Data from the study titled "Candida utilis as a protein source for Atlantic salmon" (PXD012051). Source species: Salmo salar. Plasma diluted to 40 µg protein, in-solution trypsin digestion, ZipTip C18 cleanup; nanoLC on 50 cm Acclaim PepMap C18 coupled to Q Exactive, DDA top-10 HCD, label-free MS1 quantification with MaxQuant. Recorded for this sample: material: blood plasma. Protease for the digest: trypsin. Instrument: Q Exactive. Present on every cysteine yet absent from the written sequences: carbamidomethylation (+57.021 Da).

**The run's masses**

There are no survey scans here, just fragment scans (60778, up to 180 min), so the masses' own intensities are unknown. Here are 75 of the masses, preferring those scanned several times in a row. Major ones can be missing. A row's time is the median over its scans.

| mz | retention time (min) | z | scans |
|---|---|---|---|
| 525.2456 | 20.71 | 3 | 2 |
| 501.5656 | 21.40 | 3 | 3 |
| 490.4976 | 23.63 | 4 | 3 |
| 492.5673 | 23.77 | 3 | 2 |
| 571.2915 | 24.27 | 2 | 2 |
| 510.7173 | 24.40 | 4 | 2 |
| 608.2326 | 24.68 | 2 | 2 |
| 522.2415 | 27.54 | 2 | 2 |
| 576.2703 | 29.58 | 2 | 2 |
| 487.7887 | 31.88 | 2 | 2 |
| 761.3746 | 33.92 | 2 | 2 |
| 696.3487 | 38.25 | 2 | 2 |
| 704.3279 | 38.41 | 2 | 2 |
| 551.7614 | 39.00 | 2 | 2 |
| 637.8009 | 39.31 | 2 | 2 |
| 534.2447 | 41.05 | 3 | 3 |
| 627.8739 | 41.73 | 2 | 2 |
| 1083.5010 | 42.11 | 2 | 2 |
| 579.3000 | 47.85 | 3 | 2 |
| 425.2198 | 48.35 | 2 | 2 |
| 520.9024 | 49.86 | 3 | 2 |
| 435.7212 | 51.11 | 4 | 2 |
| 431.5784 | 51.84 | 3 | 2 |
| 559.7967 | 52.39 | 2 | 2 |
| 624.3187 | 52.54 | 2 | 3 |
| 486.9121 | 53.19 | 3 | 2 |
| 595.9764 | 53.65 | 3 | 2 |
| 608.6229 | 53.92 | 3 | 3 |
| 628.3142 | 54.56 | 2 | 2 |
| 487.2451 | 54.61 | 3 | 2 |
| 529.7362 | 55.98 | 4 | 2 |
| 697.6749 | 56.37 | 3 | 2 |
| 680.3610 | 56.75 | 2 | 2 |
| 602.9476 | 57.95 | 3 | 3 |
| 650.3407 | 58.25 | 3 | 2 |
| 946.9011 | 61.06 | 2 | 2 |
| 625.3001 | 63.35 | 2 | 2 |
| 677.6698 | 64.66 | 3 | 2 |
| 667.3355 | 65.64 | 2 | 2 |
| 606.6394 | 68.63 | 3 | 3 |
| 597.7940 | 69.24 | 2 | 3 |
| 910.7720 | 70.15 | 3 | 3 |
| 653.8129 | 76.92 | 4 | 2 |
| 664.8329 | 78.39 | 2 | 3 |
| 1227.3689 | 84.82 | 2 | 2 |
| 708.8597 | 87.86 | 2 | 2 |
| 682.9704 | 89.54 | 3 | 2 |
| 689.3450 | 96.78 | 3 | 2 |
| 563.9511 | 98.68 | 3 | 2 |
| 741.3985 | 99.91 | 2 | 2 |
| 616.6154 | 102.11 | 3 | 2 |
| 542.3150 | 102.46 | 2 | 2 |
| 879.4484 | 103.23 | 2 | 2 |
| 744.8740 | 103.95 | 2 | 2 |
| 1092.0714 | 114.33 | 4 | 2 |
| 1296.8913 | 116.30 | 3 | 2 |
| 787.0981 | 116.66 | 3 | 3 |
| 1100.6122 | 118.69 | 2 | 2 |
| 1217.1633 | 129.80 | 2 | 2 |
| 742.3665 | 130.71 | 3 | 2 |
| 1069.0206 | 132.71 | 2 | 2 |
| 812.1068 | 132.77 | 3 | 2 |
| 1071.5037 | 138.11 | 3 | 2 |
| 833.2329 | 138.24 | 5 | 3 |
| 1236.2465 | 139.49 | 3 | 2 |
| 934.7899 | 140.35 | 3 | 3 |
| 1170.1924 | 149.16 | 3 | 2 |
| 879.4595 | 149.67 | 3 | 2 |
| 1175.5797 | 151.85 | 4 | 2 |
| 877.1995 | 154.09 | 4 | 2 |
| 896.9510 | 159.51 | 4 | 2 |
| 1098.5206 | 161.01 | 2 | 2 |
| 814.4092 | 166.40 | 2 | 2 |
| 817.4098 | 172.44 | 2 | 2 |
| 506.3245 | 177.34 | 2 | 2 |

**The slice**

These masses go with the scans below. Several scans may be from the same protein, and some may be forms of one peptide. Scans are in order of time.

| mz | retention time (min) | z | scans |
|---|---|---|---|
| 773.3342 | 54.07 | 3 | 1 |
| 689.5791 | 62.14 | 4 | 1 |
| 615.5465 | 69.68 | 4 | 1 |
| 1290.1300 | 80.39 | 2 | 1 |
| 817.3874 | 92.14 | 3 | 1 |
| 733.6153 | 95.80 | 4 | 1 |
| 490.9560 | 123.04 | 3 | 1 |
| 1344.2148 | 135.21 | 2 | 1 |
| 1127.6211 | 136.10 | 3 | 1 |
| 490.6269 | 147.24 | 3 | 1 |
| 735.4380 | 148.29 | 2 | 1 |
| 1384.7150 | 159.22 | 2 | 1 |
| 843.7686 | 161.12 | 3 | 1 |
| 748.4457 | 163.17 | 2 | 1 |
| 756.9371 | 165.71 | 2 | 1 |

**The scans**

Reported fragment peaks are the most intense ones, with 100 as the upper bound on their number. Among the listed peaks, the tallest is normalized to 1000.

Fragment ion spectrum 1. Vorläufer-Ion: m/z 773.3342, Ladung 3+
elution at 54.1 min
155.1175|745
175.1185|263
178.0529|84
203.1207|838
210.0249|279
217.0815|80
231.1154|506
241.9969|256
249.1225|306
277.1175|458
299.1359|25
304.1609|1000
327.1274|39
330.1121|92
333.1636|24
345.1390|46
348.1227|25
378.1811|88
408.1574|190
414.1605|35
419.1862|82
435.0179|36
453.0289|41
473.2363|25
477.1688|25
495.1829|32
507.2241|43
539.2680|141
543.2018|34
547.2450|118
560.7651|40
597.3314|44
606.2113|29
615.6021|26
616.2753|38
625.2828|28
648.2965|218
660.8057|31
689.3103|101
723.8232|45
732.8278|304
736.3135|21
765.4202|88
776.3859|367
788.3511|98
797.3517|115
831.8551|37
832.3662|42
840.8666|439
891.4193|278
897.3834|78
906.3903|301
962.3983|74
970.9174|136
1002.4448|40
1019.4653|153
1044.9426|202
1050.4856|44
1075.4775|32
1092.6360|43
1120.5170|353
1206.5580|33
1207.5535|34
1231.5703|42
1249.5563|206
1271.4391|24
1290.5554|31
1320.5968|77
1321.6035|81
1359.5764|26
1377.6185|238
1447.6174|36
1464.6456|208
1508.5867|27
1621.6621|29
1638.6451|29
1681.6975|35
Putative peptide: VMFEMSESGAETQDKTQDER
Assignment confidence: near certain, 99%
Protein: Angiotensinogen (ANGT, B5X4A7)
Peak labels:
ion	m/z
y1+	175.1185
a2+	203.1207
SE internal	217.0815
b2+	231.1154
FE-CO internal	249.1225
FE internal	277.1175
y2+	304.1609
TQD-H2O internal	327.1274
EMS-H2O internal	330.1121
TQD internal	345.1390
EMS internal	348.1227
b3+	378.1811
MFE internal	408.1574
y3+	419.1862
TQDK internal	473.2363
b4+	507.2241
y4+	547.2450
y9++	560.7651
y10-H2O++	616.2753
y10++	625.2828
y5+	648.2965
y11++	660.8057
y12++	689.3103
y13-H2O++	723.8232
y13++	732.8278
y6+	776.3859
y14-H2O++	788.3511
y14++	797.3517
y15-H2O++	831.8551
y15++	840.8666
y7+	891.4193
y16-H2O++	897.3834
y16++	906.3903
y17-NH3++	962.3983
y17++	970.9174
y8-NH3+	1002.4448
y8+	1019.4653
y9+	1120.5170
y10+	1249.5563
y11+	1320.5968
y11+ iso1	1321.6035
y12+	1377.6185
y13-NH3+	1447.6174
y13+	1464.6456

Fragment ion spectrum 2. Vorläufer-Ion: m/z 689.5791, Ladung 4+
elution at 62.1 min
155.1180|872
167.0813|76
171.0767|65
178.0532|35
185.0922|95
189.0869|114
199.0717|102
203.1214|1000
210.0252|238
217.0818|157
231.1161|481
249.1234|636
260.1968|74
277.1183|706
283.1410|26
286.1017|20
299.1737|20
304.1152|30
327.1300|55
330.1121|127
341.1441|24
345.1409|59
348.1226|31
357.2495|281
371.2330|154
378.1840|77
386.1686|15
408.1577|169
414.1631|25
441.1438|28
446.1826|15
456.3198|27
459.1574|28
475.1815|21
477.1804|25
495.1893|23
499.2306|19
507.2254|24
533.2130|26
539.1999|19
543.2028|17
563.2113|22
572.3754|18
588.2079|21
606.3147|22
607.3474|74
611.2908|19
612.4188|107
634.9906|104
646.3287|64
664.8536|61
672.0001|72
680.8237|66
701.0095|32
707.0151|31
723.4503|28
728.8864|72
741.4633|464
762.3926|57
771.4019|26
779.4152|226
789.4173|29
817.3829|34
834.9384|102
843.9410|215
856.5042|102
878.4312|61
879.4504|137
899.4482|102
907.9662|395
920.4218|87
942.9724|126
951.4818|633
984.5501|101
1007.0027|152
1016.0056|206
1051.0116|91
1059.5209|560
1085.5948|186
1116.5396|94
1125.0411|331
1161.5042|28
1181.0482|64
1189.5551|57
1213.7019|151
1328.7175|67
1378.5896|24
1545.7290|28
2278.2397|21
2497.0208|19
Against scan 1, the neutral mass is about 437.31 Da heavier. Recurring here: scan 1's b2+, b3+ and b4+. Shifted by that mass: scan 1's y1+ to 612.4188 (y5+ here), y2+ to 741.4633 (y6+ here), y4+ to 984.5501 (y8+ here), y5+ to 1085.5948 (y9+ here), y6+ to 1213.7019 (y10+ here).
Putative peptide: VMFEMSESGAETQDKTQDERVPLK
Assignment confidence: near certain, 99%
Protein: Angiotensinogen (ANGT, B5X4A7)
Peak labels:
ion	m/z
SE-CO internal	189.0869
SE-H2O internal	199.0717
a2+	203.1214
SE internal	217.0818
b2+	231.1161
FE-CO internal	249.1234
y2+	260.1968
FE internal	277.1183
SES-H2O internal	286.1017
SES internal	304.1152
TQD-H2O internal	327.1300
EMS-H2O internal	330.1121
TQD internal	345.1409
EMS internal	348.1226
y3+	357.2495
y6++	371.2330
b3+	378.1840
MFE internal	408.1577
y4+	456.3198
FEMS internal	495.1893
b4+	507.2254
MFEM internal	539.1999
y10++	607.3474
y5+	612.4188
y11++	664.8536
y6-H2O+	723.4503
y12++	728.8864
y6+	741.4633
y13++	779.4152
y14-H2O++	834.9384
y14++	843.9410
y15++	879.4504
y16-NH3++	899.4482
y16++	907.9662
y17-NH3++	942.9724
y17++	951.4818
y8+	984.5501
y18-H2O++	1007.0027
y18++	1016.0056
y19-NH3++	1051.0116
y19++	1059.5209
y9+	1085.5948
y20-NH3++	1116.5396
y20++	1125.0411
y21-NH3++	1181.0482
y21++	1189.5551
y10+	1213.7019
y11+	1328.7175

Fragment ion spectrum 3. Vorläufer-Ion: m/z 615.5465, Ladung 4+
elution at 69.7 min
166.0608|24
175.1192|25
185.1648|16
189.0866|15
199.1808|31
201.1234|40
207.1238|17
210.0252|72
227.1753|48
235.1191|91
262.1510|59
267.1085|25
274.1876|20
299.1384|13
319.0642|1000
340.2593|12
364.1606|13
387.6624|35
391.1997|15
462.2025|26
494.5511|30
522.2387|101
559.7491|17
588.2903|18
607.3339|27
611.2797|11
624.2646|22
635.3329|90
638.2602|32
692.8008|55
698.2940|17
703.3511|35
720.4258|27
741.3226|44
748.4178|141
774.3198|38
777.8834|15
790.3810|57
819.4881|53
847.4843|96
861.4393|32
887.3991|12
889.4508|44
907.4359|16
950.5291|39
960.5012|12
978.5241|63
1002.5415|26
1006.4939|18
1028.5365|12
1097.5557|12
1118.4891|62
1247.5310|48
Putative peptide: RAYMLLVMPHEGSSLHDMESR
Assignment confidence: near certain, 99%
Protein: Angiotensinogen (ANGT, B5X4A7)
Peak labels:
ion	m/z
y1+	175.1192
y2+	262.1510
PHE internal	364.1606
y6++	387.6624
y12+++	462.2025
y13+++	494.5511
y4+	522.2387
y10++	559.7491
a5+	607.3339
y11++	624.2646
b5+	635.3329
y12++	692.8008
a6+	720.4258
y13++	741.3226
b6+	748.4178
y6+	774.3198
b14-H2O++	777.8834
a7+	819.4881
b7+	847.4843
y7+	887.3991
a8+	950.5291
b8+	978.5241
y10+	1118.4891
y11+	1247.5310

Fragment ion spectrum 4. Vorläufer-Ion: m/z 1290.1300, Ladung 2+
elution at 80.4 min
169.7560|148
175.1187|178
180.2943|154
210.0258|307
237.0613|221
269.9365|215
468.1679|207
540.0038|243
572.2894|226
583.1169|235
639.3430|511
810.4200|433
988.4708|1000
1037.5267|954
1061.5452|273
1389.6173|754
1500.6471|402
Putative peptide: KGADLSKDFVQGTQDFSDTSYIR via the M+1 peak
Assignment confidence: toss-up, 60%
Protein: Angiotensinogen (ANGT, B5X4A7), if the peptide is right
Peak labels:
ion	m/z
y1+	175.1187
y5+	639.3430
y8+	988.4708
b10+	1061.5452
y12+	1389.6173
y13-NH3+	1500.6471

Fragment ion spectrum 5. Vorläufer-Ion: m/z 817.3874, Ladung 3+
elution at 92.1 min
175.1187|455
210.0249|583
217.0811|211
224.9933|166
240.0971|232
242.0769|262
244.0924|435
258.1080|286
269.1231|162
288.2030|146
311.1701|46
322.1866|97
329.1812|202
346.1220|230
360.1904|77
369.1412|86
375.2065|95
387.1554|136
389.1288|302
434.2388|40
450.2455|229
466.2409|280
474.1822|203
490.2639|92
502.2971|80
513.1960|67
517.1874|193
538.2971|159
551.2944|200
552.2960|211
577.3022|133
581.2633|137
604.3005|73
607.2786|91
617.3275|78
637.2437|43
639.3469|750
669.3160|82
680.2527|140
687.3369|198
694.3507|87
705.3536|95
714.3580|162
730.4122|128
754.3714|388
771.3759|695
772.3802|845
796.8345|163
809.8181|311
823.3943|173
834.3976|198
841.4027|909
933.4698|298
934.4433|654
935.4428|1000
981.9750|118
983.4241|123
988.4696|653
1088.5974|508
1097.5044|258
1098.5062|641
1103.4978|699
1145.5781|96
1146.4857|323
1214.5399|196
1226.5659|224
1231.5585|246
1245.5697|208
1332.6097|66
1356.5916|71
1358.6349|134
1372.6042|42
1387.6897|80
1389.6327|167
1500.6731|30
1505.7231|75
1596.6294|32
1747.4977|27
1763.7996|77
Putative peptide: GADLSKDFVQGTQDFSDTSYIR
Assignment confidence: near certain, 99%
Protein: Angiotensinogen (ANGT, B5X4A7)
Peak labels:
ion	m/z
y1+	175.1187
b3+	244.0924
y2+	288.2030
y5-H2O++	311.1701
y3-NH3+	434.2388
KDFV internal	490.2639
y4+	538.2971
y10-H2O++	607.2786
y5+	639.3469
b7-H2O+	669.3160
y6+	754.3714
y7-H2O+	823.3943
b8+	834.3976
y7+	841.4027
b9+	933.4698
y8+	988.4696
y9+	1103.4978
y10-NH3+	1214.5399
y10+	1231.5585
y11+	1332.6097
y12-NH3+	1372.6042
y12+	1389.6327

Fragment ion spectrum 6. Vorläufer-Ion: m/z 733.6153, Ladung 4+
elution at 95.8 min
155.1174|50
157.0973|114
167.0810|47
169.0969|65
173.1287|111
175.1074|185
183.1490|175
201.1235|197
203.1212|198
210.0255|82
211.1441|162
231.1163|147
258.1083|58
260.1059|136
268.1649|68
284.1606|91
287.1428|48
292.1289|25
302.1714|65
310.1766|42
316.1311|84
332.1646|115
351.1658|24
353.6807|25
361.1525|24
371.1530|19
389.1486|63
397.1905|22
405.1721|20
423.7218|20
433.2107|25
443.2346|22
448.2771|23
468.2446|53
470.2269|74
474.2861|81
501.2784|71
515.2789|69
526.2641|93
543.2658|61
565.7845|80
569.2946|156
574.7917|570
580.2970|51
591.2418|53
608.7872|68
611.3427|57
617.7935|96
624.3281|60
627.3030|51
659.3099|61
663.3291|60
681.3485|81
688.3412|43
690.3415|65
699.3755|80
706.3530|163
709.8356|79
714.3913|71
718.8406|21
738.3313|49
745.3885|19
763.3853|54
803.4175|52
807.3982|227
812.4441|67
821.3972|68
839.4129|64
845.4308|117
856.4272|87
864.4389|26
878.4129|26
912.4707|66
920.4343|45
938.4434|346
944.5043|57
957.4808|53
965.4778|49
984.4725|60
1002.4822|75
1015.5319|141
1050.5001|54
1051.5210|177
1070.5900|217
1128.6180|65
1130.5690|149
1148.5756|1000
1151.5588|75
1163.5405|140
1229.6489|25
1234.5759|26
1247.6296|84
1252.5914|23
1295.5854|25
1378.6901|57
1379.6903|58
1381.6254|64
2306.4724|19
Putative peptide: TTMQEFKVDATTTVMVPLMTHTGTYK
Assignment confidence: near certain, 99%
Protein: Angiotensinogen (ANGT, B5X4A7)
Peak labels:
ion	m/z
TV-CO internal	173.1287
a2+	175.1074
PL-CO internal	183.1490
TV internal	201.1235
VM-CO internal	203.1212
PL internal	211.1441
VM internal	231.1163
QE internal	258.1083
MQ internal	260.1059
TTV-H2O internal	284.1606
TTV internal	302.1714
y2+	310.1766
b3-H2O+	316.1311
TVM internal	332.1646
y6++	353.6807
TMQ internal	361.1525
MQE internal	389.1486
TTVM internal	433.2107
PLMT internal	443.2346
y4+	468.2446
y9++	526.2641
y10-H2O++	565.7845
y5+	569.2946
y10++	574.7917
b5+	591.2418
b11-H2O++	617.7935
y11++	624.3281
y6-H2O+	688.3412
y6+	706.3530
b13-H2O++	718.8406
y7+	807.3982
y8-H2O+	920.4343
y8+	938.4434
b8+	965.4778
y9+	1051.5210
y10-H2O+	1130.5690
y10+	1148.5756
y11-H2O+	1229.6489
b11-H2O+	1234.5759
b11+	1252.5914
y12+	1378.6901
y12+ iso1	1379.6903

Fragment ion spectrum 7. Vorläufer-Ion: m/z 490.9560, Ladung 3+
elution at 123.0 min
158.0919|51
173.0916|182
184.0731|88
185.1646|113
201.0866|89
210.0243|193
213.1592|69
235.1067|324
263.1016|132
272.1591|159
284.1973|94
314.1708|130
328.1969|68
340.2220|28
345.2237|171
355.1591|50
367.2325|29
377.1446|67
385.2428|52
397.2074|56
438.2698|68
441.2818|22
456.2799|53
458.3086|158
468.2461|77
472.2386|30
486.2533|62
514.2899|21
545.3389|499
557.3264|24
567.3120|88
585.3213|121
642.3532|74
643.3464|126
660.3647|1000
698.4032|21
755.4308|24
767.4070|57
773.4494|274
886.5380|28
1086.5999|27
Putative peptide: TAVLAELLN(deam)SLGLR
Assignment confidence: near certain, 99%
Protein: Angiotensinogen (ANGT, B5X4A7)
Peak labels:
ion	m/z
y1-NH3+	158.0919
b2+	173.0916
VL-CO internal	185.1646
AE internal	201.0866
VL internal	213.1592
b3+	272.1591
AVL internal	284.1973
LAE internal	314.1708
y3-NH3+	328.1969
y3+	345.2237
b4-H2O+	367.2325
b4+	385.2428
b5-H2O+	438.2698
y4-NH3+	441.2818
b5+	456.2799
y4+	458.3086
y5+	545.3389
a6+	557.3264
b6-H2O+	567.3120
b6+	585.3213
y6-H2O+	642.3532
y6+	660.3647
b7+	698.4032
y7-H2O+	755.4308
y7+	773.4494
y8+	886.5380

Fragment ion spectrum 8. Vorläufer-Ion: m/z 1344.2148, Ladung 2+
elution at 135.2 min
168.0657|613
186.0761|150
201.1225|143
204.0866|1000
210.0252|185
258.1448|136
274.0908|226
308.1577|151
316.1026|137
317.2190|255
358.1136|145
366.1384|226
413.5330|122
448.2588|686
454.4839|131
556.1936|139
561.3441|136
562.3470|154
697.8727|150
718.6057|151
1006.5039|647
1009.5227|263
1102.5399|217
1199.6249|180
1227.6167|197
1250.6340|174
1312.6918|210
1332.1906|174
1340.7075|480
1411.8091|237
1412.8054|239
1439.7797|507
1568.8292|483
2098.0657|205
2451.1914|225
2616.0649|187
Putative peptide: FTVNRPFFFAIVEGNSNAILMLGK via the M+2 peak
Assignment confidence: very likely, 90%
Protein: Angiotensinogen (ANGT, B5X4A7)
Peak labels:
ion	m/z
y3+	317.2190
y4+	448.2588
y5+	561.3441
y5+ iso1	562.3470
b18++	1006.5039
b8+	1009.5227
b10+	1227.6167
b11+	1340.7075
b12+	1439.7797
b13+	1568.8292

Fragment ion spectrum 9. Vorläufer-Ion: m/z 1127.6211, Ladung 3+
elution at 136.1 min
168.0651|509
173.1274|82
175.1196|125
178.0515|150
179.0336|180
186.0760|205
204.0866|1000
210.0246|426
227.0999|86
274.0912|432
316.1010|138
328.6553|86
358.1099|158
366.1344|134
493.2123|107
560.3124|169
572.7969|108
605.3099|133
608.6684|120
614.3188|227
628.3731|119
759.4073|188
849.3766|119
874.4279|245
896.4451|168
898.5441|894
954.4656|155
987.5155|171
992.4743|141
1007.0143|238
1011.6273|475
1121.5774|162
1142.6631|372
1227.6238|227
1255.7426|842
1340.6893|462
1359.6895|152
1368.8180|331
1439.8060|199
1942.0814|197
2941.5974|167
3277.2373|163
Putative peptide: FTVNRPFFFAIVEGNSNAILMLGKIRNPTL via the M+1 peak
Assignment confidence: very likely, 85%
Protein: Angiotensinogen (ANGT, B5X4A7)
Peak labels:
ion	m/z
b10-H2O++	605.3099
b10++	614.3188
y11++	628.3731
y8+	898.5441
b8-NH3+	992.4743
y9+	1011.6273
y10+	1142.6631
b10+	1227.6238
y11+	1255.7426
b11+	1340.6893
y12+	1368.8180
b12+	1439.8060

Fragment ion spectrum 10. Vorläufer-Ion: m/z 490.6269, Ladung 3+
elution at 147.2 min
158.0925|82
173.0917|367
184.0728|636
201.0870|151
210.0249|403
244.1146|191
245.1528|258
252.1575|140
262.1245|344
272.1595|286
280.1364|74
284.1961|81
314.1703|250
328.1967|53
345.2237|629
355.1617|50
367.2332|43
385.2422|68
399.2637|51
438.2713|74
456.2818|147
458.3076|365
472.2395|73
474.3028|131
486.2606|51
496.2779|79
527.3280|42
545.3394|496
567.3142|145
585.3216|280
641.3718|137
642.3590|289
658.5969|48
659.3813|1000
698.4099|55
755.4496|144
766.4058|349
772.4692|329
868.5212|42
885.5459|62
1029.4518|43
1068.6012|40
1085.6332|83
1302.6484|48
Relative to scan 7, the neutral mass is about 0.99 Da lighter. Recurring here: scan 7's b3+, b4+, b5+, b6+, b7+, y3+, y4+ and y5+. Shifted by that mass: that scan's y6+ to 659.3813, y7+ to 772.4692, y8+ to 885.5459.
Putative peptide: TAVLAELLNSLGLR
Assignment confidence: near certain, 99%
Protein: Angiotensinogen (ANGT, B5X4A7)
Peak labels:
ion	m/z
y1-NH3+	158.0925
b2+	173.0917
AE internal	201.0870
b3+	272.1595
AVL internal	284.1961
LAE internal	314.1703
y3-NH3+	328.1967
y3+	345.2237
b4-H2O+	367.2332
b4+	385.2422
b5-H2O+	438.2713
b5+	456.2818
y4+	458.3076
y5-H2O+	527.3280
y5+	545.3394
b6-H2O+	567.3142
b6+	585.3216
y6-H2O+	641.3718
y6-NH3+	642.3590
y6+	659.3813
b7+	698.4099
y7-NH3+	755.4496
y7+	772.4692
y8-NH3+	868.5212
y8+	885.5459
y10-NH3+	1068.6012
y10+	1085.6332

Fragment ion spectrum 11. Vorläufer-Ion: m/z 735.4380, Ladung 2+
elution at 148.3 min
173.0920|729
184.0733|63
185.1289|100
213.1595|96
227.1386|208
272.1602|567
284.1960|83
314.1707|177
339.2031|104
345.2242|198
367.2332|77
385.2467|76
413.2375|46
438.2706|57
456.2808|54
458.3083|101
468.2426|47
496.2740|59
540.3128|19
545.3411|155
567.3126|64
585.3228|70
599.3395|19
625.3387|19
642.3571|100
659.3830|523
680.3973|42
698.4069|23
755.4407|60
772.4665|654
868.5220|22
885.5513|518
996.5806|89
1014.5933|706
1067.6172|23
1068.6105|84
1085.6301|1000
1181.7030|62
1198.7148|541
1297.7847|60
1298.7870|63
The same neutral mass as scan 10, in a different charge state. Recurring here: that scan's b7+, y3+, y4+, y5+, y6+, y7+, y8+ and y10+.
Putative peptide: TAVLAELLNSLGLR
Assignment confidence: near certain, 99%
Protein: Angiotensinogen (ANGT, B5X4A7)
Peak labels:
ion	m/z
b2+	173.0920
LA internal	185.1289
VL internal	213.1595
b3+	272.1602
AVL internal	284.1960
LAE internal	314.1707
y3+	345.2242
b4-H2O+	367.2332
b4+	385.2467
VLAE internal	413.2375
b5-H2O+	438.2706
b5+	456.2808
y4+	458.3083
y5+	545.3411
b6-H2O+	567.3126
b6+	585.3228
y6-NH3+	642.3571
y6+	659.3830
b7-H2O+	680.3973
b7+	698.4069
y7-NH3+	755.4407
y7+	772.4665
y8-NH3+	868.5220
y8+	885.5513
y9-H2O+	996.5806
y9+	1014.5933
y10-H2O+	1067.6172
y10-NH3+	1068.6105
y10+	1085.6301
y11+	1198.7148
y12+	1297.7847
y12+ iso1	1298.7870

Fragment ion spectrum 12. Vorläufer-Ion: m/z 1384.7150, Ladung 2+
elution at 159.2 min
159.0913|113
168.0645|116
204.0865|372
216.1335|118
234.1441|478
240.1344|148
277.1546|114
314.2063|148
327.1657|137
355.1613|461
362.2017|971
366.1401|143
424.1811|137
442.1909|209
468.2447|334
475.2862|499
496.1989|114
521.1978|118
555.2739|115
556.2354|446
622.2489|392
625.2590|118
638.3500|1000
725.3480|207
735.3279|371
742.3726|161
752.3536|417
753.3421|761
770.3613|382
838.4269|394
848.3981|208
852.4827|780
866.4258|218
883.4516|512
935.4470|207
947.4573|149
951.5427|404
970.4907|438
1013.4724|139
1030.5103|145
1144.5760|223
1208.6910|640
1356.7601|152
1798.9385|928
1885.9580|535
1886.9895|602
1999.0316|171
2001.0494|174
Putative peptide: (pyro)-QKDSNTLLSPMNTFGSLVTLYLGASK
Assignment confidence: near certain, 99%
Protein: Angiotensinogen (ANGT, B5X4A7)
Peak labels:
ion	m/z
y2-H2O+	216.1335
y2+	234.1441
b2+	240.1344
LY internal	277.1546
LLS internal	314.2063
a3+	327.1657
b3+	355.1613
y4+	362.2017
b4-H2O+	424.1811
b4+	442.1909
y5+	475.2862
b5+	556.2354
y6+	638.3500
a7+	742.3726
b7-H2O+	752.3536
b7-NH3+	753.3421
b7+	770.3613
y8+	852.4827
b8-NH3+	866.4258
b8+	883.4516
y9+	951.5427
b9+	970.4907
y12+	1208.6910
y17+	1798.9385
y18+	1885.9580
y19+	1999.0316

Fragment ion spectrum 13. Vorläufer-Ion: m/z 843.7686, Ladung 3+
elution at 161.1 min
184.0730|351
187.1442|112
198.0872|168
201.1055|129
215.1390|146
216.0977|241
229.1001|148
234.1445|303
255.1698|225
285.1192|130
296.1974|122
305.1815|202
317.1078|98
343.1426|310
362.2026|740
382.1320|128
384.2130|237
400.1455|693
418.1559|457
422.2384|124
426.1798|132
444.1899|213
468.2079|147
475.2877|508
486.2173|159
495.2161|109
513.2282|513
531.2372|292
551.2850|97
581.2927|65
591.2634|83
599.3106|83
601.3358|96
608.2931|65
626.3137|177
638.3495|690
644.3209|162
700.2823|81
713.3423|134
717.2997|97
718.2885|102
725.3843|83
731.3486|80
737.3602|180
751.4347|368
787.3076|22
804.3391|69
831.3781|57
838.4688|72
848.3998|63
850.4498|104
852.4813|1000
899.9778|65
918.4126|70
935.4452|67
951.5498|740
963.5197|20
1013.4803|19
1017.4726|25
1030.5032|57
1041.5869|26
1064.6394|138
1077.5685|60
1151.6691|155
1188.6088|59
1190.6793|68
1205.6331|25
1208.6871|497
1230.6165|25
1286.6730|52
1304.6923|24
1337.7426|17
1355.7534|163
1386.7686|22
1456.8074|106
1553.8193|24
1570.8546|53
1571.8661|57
Compared with scan 12, this peptide measures about 239.13 Da lighter. The peaks in common include that scan's y2+, y4+, y5+, y6+, y8+, y9+ and y12+. Moved by the same mass: that scan's b5+ to 317.1078 (b3+ here), b7+ to 531.2372 (b5+ here), b8+ to 644.3209 (b6+ here), b9+ to 731.3486 (b7+ here).
Putative peptide: DSNTLLSPMNTFGSLVTLYLGASK
Assignment confidence: near certain, 99%
Protein: Angiotensinogen (ANGT, B5X4A7)
Peak labels:
ion	m/z
TL-CO internal	187.1442
NT-H2O internal	198.0872
PM-CO internal	201.1055
TL internal	215.1390
NT internal	216.0977
PM internal	229.1001
y2+	234.1445
y3+	305.1815
b3+	317.1078
PMN internal	343.1426
y4+	362.2026
b4-H2O+	400.1455
b4+	418.1559
PMNT internal	444.1899
y5+	475.2877
b5-H2O+	513.2282
b5+	531.2372
b6-H2O+	626.3137
y6+	638.3495
b6+	644.3209
b7-H2O+	713.3423
b7+	731.3486
y7+	751.4347
y8+	852.4813
y17++	899.9778
y9+	951.5498
y10+	1064.6394
y11+	1151.6691
y12-H2O+	1190.6793
y12+	1208.6871
y13-H2O+	1337.7426
y13+	1355.7534
y14+	1456.8074
y15-NH3+	1553.8193
y15+	1570.8546
y15+ iso1	1571.8661

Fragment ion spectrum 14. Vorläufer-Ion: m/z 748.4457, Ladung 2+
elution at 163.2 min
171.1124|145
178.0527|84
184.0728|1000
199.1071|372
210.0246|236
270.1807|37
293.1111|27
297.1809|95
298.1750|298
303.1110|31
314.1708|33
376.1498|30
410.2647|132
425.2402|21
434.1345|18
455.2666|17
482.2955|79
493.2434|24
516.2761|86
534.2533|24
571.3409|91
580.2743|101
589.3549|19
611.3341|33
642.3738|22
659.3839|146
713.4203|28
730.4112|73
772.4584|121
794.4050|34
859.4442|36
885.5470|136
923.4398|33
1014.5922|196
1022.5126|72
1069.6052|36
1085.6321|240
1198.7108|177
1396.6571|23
Against scan 11, the neutral mass is about 26.02 Da heavier. The peaks in common include scan 11's y6+, y7+, y8+, y9+, y10+ and y11+. Shifted by that mass: that scan's b2+ to 199.1071, b3+ to 298.1750, b5+ to 482.2955, b6+ to 611.3341.
Putative peptide: (+26)-TAVLAELLNSLGLR
Assignment confidence: very likely, 85%
Protein: Angiotensinogen (ANGT, B5X4A7)
Peak labels:
ion	m/z
a2+	171.1124
b2+	199.1071
a3+	270.1807
b3+	298.1750
LAE internal	314.1708
b5+	482.2955
b6+	611.3341
y6+	659.3839
y7+	772.4584
y8+	885.5470
y9+	1014.5922
y10+	1085.6321
y11+	1198.7108

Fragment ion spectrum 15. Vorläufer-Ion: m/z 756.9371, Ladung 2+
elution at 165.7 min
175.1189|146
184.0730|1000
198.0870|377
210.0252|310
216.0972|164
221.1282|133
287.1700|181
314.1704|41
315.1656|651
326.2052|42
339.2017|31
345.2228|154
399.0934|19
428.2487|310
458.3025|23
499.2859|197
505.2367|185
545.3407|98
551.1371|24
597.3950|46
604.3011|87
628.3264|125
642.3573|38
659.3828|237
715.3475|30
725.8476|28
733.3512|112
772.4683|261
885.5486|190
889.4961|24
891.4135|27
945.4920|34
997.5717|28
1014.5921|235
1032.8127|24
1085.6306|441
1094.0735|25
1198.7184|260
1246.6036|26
Against scan 11, this peptide measures about 43.00 Da heavier. The peaks in common include that scan's y4+, y5+, y6+, y7+, y8+, y9+, y10+ and y11+. Shifted by that mass: that scan's b2+ to 216.0972, b3+ to 315.1656, b4+ to 428.2487, b5+ to 499.2859, b6+ to 628.3264.
Putative peptide: (carb)-TAVLAELLNSLGLR
Assignment confidence: very likely, 90%
Protein: Angiotensinogen (ANGT, B5X4A7)
Peak labels:
ion	m/z
y1+	175.1189
b2-H2O+	198.0870
b2+	216.0972
a3+	287.1700
LAE internal	314.1704
b3+	315.1656
y3+	345.2228
b4+	428.2487
y4+	458.3025
b5+	499.2859
y5+	545.3407
b6+	628.3264
y6-NH3+	642.3573
y6+	659.3828
y7+	772.4683
y8+	885.5486
y9-NH3+	997.5717
y9+	1014.5921
y10+	1085.6306
y11+	1198.7184

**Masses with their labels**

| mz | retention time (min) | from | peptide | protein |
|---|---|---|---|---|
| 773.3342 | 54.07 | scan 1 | VMFEMSESGAETQDKTQDER | ANGT |
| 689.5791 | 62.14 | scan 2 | VMFEMSESGAETQDKTQDERVPLK | ANGT |
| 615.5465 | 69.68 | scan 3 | RAYMLLVMPHEGSSLHDMESR | ANGT |
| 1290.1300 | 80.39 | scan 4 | KGADLSKDFVQGTQDFSDTSYIR via the M+1 peak (uncertain) | ANGT, if the peptide is right |
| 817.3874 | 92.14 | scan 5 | GADLSKDFVQGTQDFSDTSYIR | ANGT |
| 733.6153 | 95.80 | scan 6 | TTMQEFKVDATTTVMVPLMTHTGTYK | ANGT |
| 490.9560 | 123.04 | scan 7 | TAVLAELLN(deam)SLGLR | ANGT |
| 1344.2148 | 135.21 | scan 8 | FTVNRPFFFAIVEGNSNAILMLGK via the M+2 peak | ANGT |
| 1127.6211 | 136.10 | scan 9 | FTVNRPFFFAIVEGNSNAILMLGKIRNPTL via the M+1 peak | ANGT |
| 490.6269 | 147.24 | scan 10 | TAVLAELLNSLGLR | ANGT |
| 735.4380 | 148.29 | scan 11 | TAVLAELLNSLGLR | ANGT |
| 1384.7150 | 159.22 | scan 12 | (pyro)-QKDSNTLLSPMNTFGSLVTLYLGASK | ANGT |
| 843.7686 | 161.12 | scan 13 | DSNTLLSPMNTFGSLVTLYLGASK | ANGT |
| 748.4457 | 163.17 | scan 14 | (+26)-TAVLAELLNSLGLR | ANGT |
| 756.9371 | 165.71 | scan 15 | (carb)-TAVLAELLNSLGLR | ANGT |

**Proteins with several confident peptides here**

- Scans 1, 2, 3, 5, 6, 7, 8, 9, 10, 11, 12, 13, 14 and 15: 10 peptides of Angiotensinogen (ANGT, B5X4A7). These scans cover residues 82-95, 104-129, 188-209, 269-294, 313-333 and 406-459 of its 459 residues. Scan 4 may belong here too.